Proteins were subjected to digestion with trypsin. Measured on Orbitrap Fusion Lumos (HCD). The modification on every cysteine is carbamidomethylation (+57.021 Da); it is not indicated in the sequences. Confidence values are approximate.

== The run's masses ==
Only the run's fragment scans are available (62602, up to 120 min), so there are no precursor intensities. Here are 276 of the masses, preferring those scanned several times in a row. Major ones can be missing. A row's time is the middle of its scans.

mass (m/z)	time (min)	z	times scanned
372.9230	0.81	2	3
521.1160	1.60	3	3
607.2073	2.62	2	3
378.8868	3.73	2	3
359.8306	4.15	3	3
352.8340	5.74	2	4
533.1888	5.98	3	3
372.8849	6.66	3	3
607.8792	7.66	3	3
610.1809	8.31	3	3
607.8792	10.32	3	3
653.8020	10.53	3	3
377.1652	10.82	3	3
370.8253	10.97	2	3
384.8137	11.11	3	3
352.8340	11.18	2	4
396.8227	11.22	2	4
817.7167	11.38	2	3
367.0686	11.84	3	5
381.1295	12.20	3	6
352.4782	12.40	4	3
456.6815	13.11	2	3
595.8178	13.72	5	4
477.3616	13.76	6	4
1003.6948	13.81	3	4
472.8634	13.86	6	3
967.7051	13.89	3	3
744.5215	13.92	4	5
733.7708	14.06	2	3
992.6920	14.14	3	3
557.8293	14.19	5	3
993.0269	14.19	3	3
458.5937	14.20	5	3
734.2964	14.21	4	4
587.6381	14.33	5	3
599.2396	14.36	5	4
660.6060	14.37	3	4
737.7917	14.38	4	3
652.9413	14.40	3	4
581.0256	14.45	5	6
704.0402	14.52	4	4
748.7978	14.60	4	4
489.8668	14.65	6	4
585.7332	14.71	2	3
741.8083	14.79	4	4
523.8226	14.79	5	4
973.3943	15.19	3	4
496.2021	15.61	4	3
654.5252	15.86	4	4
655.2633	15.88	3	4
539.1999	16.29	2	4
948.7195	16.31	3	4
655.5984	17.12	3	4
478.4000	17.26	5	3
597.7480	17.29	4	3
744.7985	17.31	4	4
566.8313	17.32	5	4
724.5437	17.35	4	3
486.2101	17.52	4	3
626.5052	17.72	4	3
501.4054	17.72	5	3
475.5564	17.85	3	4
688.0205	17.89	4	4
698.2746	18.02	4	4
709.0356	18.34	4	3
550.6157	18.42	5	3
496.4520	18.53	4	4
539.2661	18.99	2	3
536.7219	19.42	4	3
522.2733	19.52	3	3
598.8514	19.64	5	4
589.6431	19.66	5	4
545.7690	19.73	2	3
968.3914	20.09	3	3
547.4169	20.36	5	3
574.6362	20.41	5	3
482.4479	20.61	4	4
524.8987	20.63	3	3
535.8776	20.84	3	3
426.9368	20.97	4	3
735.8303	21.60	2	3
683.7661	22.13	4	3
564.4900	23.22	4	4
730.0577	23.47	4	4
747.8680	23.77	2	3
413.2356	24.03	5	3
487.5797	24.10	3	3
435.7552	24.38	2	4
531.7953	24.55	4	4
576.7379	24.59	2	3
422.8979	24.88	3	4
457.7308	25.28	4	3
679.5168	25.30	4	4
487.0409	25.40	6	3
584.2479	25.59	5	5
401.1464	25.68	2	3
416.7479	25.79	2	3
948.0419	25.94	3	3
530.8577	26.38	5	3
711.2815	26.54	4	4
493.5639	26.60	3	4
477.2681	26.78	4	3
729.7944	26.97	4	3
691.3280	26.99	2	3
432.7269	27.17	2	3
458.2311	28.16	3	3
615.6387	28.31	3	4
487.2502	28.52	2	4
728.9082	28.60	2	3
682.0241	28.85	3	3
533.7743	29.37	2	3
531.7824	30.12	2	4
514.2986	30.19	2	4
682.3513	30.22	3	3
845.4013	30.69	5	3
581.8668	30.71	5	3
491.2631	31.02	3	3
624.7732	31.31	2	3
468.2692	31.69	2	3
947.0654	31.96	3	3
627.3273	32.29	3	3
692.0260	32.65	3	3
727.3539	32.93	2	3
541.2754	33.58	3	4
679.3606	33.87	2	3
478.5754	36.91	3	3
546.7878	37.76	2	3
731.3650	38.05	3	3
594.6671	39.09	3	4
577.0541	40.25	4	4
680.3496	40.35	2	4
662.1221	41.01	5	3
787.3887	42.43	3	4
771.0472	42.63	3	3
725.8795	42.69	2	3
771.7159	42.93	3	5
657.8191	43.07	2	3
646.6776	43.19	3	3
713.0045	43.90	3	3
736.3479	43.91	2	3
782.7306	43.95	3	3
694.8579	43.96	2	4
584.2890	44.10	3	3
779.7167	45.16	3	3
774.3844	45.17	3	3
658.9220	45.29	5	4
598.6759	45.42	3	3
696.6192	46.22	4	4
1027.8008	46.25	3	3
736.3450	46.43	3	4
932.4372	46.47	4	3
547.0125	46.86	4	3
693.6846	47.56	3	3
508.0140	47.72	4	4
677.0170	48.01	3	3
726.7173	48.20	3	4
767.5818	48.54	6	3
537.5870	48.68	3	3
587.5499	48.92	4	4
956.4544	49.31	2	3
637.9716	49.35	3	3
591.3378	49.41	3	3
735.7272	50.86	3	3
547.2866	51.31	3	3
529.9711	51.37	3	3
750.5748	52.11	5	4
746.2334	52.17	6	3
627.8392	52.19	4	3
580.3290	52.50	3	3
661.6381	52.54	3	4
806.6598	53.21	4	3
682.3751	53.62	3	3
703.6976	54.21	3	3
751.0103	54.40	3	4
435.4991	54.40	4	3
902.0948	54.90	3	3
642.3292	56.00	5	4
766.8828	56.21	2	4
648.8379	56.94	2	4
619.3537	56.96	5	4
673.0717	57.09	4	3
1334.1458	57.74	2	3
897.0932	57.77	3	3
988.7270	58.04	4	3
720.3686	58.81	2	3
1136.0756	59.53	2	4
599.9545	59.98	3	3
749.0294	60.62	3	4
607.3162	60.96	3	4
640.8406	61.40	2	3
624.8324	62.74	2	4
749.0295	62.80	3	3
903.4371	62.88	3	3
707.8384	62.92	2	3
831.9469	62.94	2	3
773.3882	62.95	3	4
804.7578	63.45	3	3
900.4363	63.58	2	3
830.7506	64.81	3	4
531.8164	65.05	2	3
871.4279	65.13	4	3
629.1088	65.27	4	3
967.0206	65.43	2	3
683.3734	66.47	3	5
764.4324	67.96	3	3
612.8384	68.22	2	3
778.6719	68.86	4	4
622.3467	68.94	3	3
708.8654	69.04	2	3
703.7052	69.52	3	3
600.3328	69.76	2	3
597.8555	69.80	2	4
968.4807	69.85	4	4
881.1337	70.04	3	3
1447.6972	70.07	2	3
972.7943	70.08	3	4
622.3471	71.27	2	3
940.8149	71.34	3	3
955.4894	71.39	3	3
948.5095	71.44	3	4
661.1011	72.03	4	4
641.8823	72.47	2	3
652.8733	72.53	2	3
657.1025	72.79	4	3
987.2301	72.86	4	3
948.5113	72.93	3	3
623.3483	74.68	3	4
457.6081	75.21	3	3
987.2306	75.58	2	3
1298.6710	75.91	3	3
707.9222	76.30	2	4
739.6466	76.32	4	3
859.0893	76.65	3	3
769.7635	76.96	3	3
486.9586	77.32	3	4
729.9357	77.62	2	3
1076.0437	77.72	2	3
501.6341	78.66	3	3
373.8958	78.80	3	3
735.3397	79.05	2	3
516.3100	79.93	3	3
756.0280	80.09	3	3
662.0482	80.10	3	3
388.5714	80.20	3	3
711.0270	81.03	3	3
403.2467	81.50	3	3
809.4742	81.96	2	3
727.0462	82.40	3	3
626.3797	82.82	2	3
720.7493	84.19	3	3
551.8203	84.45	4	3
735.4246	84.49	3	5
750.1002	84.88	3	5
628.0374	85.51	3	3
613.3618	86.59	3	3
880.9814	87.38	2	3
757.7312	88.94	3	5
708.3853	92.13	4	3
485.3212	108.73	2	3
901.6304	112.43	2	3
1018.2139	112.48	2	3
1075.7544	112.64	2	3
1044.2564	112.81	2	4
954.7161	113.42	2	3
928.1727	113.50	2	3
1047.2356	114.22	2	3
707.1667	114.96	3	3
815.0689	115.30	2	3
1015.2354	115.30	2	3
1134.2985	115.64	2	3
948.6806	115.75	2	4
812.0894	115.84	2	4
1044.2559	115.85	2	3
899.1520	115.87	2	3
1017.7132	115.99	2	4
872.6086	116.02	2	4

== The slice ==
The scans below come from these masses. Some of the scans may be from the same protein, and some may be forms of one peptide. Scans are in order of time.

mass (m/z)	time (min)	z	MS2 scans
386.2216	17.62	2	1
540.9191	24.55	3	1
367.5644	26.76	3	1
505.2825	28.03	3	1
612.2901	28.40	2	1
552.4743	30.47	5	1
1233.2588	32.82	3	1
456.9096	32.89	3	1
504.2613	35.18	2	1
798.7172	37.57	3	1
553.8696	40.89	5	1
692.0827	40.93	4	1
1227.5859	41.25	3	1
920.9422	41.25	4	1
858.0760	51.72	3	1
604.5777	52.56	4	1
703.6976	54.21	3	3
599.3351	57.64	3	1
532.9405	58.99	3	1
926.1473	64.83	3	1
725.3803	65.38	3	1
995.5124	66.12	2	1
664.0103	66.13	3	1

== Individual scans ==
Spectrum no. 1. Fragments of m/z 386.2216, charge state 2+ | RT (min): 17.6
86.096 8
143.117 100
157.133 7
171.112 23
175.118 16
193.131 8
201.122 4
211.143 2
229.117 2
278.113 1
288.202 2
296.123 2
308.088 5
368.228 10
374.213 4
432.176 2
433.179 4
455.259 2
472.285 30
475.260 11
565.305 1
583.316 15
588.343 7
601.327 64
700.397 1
Best candidate: AVESPLR, probable
Annotation:
86.096 L/I immonium
143.117 a2
171.112 b2
175.118 y1
201.122 internal VE-CO
211.143 internal PL
229.117 internal VE
288.202 y2
368.228 y3-NH3
455.259 y4-NH3
472.285 y4
583.316 y5-H2O
601.327 y5
700.397 y6

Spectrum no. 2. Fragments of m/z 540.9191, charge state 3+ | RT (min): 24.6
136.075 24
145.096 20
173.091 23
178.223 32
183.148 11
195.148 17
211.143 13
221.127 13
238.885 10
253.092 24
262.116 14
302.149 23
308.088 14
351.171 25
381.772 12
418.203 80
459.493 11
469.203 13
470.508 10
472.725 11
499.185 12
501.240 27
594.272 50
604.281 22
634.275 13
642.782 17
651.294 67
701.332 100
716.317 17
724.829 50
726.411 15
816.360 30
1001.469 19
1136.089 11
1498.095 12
Best candidate: ATFNGEGKDPWGGER, secure
Annotation:
145.096 a2
173.091 b2
262.116 internal FN
302.149 b3-H2O
351.171 y6++
418.203 y4
501.240 y9++
594.272 y11++
604.281 y5
642.782 y12-NH3++
651.294 y12++
701.332 y6
716.317 y13-NH3++
724.829 y13++
816.360 y7
1001.469 y9

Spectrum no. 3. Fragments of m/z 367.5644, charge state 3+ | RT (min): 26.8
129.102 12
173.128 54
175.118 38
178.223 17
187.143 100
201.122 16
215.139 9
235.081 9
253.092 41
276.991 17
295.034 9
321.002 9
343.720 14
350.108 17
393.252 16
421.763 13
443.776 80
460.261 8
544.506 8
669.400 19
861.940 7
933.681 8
Best candidate: TITVLIERR, secure
Annotation:
173.128 internal TV-CO
175.118 y1
187.143 a2
201.122 internal TV
215.139 b2
343.720 y5++
393.252 y6++
443.776 y7++
460.261 y3
669.400 y5-NH3

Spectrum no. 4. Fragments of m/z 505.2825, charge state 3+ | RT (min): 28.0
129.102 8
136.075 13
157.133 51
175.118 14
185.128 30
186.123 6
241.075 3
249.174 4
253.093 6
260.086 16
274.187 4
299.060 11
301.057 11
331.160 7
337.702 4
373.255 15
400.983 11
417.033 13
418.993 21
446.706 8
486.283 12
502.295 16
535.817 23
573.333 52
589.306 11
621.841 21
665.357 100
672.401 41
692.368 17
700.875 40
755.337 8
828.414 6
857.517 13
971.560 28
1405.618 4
Best candidate: IALARAEADLDTVR, favoured
Annotation:
157.133 a2
175.118 y1
185.128 b2
274.187 y2
665.357 y12++
692.368 y13-NH3++
700.875 y13++

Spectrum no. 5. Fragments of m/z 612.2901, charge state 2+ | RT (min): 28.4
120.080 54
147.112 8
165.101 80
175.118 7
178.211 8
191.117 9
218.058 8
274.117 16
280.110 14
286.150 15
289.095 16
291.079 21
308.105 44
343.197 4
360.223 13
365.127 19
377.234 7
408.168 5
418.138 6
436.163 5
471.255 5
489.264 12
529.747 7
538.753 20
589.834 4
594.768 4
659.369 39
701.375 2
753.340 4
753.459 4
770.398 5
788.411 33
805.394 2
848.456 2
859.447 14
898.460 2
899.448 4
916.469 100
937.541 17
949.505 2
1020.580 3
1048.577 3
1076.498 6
Best candidate: no reliable match

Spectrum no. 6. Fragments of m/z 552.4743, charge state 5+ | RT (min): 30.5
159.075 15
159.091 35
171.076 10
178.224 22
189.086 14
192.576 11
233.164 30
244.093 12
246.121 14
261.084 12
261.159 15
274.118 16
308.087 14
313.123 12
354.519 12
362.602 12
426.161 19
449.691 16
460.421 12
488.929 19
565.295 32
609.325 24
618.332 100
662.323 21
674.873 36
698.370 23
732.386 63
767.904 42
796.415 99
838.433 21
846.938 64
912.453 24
Best candidate: unknown

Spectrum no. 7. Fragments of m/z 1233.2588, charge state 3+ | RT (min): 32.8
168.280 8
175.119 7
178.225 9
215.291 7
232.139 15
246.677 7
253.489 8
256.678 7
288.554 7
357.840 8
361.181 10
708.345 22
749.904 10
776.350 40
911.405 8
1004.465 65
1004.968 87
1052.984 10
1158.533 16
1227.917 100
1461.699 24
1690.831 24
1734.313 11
Best candidate: QVLTQQYGVESSRVDSVGYGETRPVADNATEEGR, uncertain
Annotation:
175.119 y1
232.139 y2
361.181 y3
708.345 y13++
776.350 y7
1004.465 y19++
1004.968 y19++ isotope
1052.984 y20-H2O++
1158.533 y11
1461.699 b27++
1690.831 b15

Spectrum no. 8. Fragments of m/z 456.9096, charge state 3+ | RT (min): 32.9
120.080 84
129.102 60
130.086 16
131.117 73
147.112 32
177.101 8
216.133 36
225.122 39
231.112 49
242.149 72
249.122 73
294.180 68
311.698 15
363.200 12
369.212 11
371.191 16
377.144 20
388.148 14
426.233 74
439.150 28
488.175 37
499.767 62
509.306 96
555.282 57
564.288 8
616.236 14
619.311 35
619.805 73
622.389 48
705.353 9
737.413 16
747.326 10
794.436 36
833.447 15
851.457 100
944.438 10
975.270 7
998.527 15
Best candidate: LQEFGGDISKFK, secure
Annotation:
120.080 F immonium
129.102 y1-H2O
130.086 y1-NH3
147.112 y1
216.133 internal SK
225.122 b2-NH3
242.149 b2
294.180 y2
311.698 y5++
363.200 internal SKF
369.212 y6++
371.191 b3
377.144 internal FGGD
426.233 y8++
499.767 y9++
509.306 y4
555.282 y10-H2O++
564.288 y10++
619.311 y11-H2O++
619.805 y11-NH3++
622.389 y5
737.413 y6
747.326 b7
794.436 y7
833.447 y8-H2O
851.457 y8
998.527 y9

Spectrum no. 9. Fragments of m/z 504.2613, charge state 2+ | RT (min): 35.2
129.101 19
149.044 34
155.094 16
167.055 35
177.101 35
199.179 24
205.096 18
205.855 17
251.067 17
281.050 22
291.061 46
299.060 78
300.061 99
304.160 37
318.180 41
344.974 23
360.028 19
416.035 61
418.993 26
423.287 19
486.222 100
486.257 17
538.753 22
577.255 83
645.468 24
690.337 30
Best candidate: GFLITGDER, secure
Annotation:
177.101 a2
205.096 b2
304.160 y2
318.180 b3
577.255 y5
690.337 y6

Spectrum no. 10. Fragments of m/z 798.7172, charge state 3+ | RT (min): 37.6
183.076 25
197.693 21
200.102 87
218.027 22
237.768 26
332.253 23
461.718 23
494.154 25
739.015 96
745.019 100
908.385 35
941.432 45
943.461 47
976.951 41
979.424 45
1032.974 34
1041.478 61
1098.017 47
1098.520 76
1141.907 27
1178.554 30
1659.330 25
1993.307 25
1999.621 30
Best candidate: AQIEAGADFAEIAKANSTCPSSR, probable
Annotation:
183.076 b2-NH3
200.102 b2
908.385 y8
941.432 y18++
976.951 y19++
979.424 y9
1041.478 y20++
1098.017 y21++
1098.520 y21++ isotope
1178.554 y11

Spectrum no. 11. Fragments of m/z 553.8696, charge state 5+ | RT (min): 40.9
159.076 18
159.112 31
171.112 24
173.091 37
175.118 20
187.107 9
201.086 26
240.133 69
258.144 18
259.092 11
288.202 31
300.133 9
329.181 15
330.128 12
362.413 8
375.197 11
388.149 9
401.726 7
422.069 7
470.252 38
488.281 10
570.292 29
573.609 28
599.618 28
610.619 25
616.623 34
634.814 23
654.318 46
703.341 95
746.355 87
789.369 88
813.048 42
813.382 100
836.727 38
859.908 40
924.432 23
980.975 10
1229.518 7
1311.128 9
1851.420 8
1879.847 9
Best candidate: ASVAAEEFLEHANQEAEHADKLAER, secure
Annotation:
159.076 b2
159.112 internal SV-CO
171.112 internal VA
173.091 internal AE-CO
175.118 y1
187.107 internal SV
201.086 internal AE
240.133 b3-H2O
258.144 b3
259.092 internal EE
329.181 b4
330.128 internal AEE
375.197 y3
401.726 y7++
470.252 y8++
488.281 y4
570.292 y10++
573.609 y15+++
616.623 y16+++
634.814 y11++
654.318 y17+++
703.341 y18+++
746.355 y19+++
789.369 y20+++
813.048 y21+++
813.382 y21+++ isotope
836.727 y22+++
859.908 y15++
924.432 y16++
980.975 y17++

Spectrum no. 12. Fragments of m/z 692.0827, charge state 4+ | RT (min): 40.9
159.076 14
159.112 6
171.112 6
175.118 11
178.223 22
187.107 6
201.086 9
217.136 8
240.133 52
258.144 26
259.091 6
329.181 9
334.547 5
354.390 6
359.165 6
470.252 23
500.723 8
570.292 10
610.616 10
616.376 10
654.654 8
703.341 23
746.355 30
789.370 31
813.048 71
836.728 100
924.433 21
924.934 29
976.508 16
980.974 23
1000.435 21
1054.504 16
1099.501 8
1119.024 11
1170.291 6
The same neutral mass as scan 11, at another charge and at about the same time. Recurring here: scan 11's y10++, y16++, y17++, y18+++, y19+++, y20+++, y21+++ and y22+++.
Best candidate: ASVAAEEFLEHANQEAEHADKLAER, secure
Annotation:
159.076 b2
159.112 internal SV-CO
171.112 internal VA
175.118 y1
187.107 internal SV
201.086 internal AE
240.133 b3-H2O
258.144 b3
259.091 internal EE
329.181 b4
470.252 y8++
570.292 y10++
616.376 y5
703.341 y18+++
746.355 y19+++
789.370 y20+++
813.048 y21+++
836.728 y22+++
924.433 y16++
924.934 y16++ isotope
980.974 y17++
1054.504 y18++
1119.024 y19++

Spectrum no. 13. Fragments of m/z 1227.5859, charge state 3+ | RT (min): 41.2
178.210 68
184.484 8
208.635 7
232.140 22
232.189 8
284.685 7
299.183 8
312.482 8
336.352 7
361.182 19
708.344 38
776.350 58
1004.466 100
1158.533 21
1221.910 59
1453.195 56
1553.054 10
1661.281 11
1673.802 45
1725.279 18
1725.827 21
Best candidate: (-17.03)-QVLTQQYGVESSRVDSVGYGETRPVADNATEEGR, uncertain
Annotation:
232.140 y2
361.182 y3
708.344 y13++
776.350 y7
1004.466 y19++
1158.533 y11
1221.910 precursor-NH3+++
1453.195 b27++
1673.802 b15

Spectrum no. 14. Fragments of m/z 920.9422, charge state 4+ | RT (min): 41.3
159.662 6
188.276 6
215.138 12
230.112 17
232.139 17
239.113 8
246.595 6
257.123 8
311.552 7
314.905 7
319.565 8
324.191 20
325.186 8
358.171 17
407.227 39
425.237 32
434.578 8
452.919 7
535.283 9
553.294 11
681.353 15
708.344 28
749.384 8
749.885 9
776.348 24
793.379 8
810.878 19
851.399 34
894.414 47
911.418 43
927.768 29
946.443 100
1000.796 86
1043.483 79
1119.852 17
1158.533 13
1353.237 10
Best candidate: (-17.03)-QVLTQQYGVESSRVDSVGYGETRPVADNATEEGR, probable
Annotation:
215.138 internal LT
230.112 internal TQ
232.139 y2
257.123 internal QQ
324.191 b3
358.171 internal TQQ
407.227 b4-H2O
425.237 b4
535.283 b5-H2O
553.294 b5
681.353 b6
708.344 y13++
776.348 y7
793.379 y22+++
851.399 y24+++
894.414 y25+++
911.418 y17++
946.443 y27+++
1000.796 y28+++
1043.483 y29+++
1119.852 y31+++
1158.533 y11

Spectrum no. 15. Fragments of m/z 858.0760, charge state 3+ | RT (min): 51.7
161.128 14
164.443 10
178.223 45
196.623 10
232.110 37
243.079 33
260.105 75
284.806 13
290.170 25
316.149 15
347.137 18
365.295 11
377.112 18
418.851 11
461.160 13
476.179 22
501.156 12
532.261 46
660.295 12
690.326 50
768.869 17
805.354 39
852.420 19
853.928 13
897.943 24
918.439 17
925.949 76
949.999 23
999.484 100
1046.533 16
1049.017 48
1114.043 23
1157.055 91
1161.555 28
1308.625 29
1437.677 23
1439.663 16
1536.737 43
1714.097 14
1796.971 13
Best candidate: VCSEVFGSAIVEFDKIDSAP(+15.99)EEK, outside chance
Annotation:
232.110 a2
260.105 b2
316.149 internal SEV
347.137 b3
377.112 internal CSE
476.179 b4
853.928 y15++
925.949 y17++
999.484 y18++
1049.017 y19++
1157.055 y21++

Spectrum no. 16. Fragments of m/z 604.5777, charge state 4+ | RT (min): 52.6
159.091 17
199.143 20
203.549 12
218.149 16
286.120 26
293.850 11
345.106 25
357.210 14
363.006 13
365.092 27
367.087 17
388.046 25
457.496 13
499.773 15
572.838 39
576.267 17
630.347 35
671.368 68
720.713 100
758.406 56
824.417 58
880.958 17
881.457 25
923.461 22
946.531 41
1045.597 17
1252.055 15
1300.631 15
Best candidate: AALGVDKIDSWDVVFKPENIAK, probable
Annotation:
159.091 W immonium
199.143 internal VV
218.149 y2
357.210 internal DKI
572.838 y10++
630.347 y11++
671.368 y6
720.713 y19+++
758.406 y20+++
824.417 y14++
880.958 y15++
881.457 y15++ isotope
946.531 y8
1045.597 y9

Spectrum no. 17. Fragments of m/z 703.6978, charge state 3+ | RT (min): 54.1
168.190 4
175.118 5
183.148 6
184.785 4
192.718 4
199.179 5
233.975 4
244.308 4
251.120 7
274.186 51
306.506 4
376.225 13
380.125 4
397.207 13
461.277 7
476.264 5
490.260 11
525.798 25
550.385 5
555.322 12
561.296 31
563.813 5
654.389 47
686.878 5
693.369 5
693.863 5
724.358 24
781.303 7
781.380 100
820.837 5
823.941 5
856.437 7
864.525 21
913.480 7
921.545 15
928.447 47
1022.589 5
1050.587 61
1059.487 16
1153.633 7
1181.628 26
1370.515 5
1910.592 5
Best candidate: VVRAEVPLGEMFGYATDVR, secure
Annotation:
175.118 y1
274.186 y2
376.225 b7++
397.207 internal AEVP
461.277 b9++
490.260 y4
525.798 b10++
555.322 b5
561.296 y5
654.389 b6
724.358 y6
781.380 y7
864.525 b8
921.545 b9
928.447 y8
1022.589 a10
1050.587 b10
1059.487 y9
1153.633 a11
1181.628 b11

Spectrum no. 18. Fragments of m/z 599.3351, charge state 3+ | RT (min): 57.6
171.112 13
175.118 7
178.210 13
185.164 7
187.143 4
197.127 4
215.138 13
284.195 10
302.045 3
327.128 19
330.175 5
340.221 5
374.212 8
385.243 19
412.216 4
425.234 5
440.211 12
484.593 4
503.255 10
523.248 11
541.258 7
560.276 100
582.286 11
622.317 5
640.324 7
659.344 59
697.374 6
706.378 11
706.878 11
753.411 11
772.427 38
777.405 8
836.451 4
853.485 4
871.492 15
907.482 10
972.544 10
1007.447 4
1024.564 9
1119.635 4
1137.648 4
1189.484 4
Best candidate: unassigned

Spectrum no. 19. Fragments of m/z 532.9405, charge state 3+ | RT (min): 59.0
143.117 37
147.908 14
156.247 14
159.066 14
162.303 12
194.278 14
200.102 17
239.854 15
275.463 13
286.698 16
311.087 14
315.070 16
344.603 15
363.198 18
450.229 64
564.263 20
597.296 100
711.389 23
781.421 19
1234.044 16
Best candidate: GLTMAQVDAIFSSTR, probable
Annotation:
143.117 a2
200.102 internal AQ
363.198 y3
450.229 y4
597.296 y5
781.421 y7

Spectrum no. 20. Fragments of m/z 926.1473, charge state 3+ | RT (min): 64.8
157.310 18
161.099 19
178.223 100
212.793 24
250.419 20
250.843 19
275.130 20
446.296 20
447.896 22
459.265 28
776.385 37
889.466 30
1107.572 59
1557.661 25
Best candidate: ANPDYFAGKPAVDPLIFAITTDANVR, uncertain
Annotation:
459.265 y4
776.385 y7
889.466 y8
1107.572 y10

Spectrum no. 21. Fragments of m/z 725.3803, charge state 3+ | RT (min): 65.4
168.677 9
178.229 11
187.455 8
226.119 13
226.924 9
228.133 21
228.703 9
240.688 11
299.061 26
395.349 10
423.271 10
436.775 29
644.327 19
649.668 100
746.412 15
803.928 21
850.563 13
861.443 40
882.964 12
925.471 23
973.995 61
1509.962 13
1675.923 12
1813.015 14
Best candidate: LNPQDDLDYLDIPAFLRR, probable
Annotation:
226.119 internal PQ
228.133 b2
436.775 y7++
649.668 y16+++
746.412 y12++
803.928 y13++
861.443 y14++
925.471 y15++
973.995 y16++

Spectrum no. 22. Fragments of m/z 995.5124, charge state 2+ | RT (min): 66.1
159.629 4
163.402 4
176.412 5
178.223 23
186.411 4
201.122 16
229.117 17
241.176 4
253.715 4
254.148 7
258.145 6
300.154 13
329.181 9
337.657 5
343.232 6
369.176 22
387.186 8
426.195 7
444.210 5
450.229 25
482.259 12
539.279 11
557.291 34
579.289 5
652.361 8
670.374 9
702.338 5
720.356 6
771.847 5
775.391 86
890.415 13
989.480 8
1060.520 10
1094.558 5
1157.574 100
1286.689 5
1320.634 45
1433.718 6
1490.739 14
Best candidate: DIASLGIYPAVDPLDSTSR, secure
Annotation:
201.122 a2
229.117 b2
258.145 internal SLG
300.154 b3
329.181 internal ASLG
369.176 b4-H2O
387.186 b4
450.229 y4
482.259 b5-H2O
539.279 b6-H2O
557.291 b6
579.289 y11++
652.361 b7-H2O
670.374 b7
775.391 y7
890.415 y8
989.480 y9
1060.520 y10
1157.574 y11
1320.634 y12
1433.718 y13
1490.739 y14

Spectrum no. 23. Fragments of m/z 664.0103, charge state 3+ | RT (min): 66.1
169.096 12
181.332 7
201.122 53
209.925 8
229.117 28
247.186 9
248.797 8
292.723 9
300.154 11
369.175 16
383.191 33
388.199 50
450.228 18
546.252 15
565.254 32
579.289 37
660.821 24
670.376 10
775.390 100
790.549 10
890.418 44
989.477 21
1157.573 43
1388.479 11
Same neutral mass as scan 22, in a different charge state and at about the same time. Shared peaks include that scan's b3, b7, y4, y7, y8, y9, y11 and y11++.
Best candidate: DIASLGIYPAVDPLDSTSR, secure
Annotation:
169.096 internal PA
201.122 a2
229.117 b2
300.154 b3
369.175 b4-H2O
383.191 internal PAVD
388.199 y7++
450.228 y4
565.254 y5
579.289 y11++
660.821 y12++
670.376 b7
775.390 y7
890.418 y8
989.477 y9
1157.573 y11

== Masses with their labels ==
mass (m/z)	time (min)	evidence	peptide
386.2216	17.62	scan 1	AVESPLR
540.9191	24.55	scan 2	ATFNGEGKDPWGGER
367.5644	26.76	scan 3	TITVLIERR
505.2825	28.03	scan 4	IALARAEADLDTVR (uncertain)
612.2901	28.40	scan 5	unknown
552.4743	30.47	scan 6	unknown
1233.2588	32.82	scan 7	QVLTQQYGVESSRVDSVGYGETRPVADNATEEGR (uncertain)
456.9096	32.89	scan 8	LQEFGGDISKFK
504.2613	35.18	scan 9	GFLITGDER
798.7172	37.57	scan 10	AQIEAGADFAEIAKANSTCPSSR
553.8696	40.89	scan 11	ASVAAEEFLEHANQEAEHADKLAER
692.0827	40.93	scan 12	ASVAAEEFLEHANQEAEHADKLAER
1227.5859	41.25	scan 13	(-17.03)-QVLTQQYGVESSRVDSVGYGETRPVADNATEEGR (uncertain)
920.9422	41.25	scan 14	(-17.03)-QVLTQQYGVESSRVDSVGYGETRPVADNATEEGR
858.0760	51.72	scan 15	VCSEVFGSAIVEFDKIDSAP(+15.99)EEK (only a guess)
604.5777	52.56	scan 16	AALGVDKIDSWDVVFKPENIAK
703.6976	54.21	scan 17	VVRAEVPLGEMFGYATDVR
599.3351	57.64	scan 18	unknown
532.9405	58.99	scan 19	GLTMAQVDAIFSSTR
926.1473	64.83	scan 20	ANPDYFAGKPAVDPLIFAITTDANVR (uncertain)
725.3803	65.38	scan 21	LNPQDDLDYLDIPAFLRR
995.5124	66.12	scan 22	DIASLGIYPAVDPLDSTSR
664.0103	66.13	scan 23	DIASLGIYPAVDPLDSTSR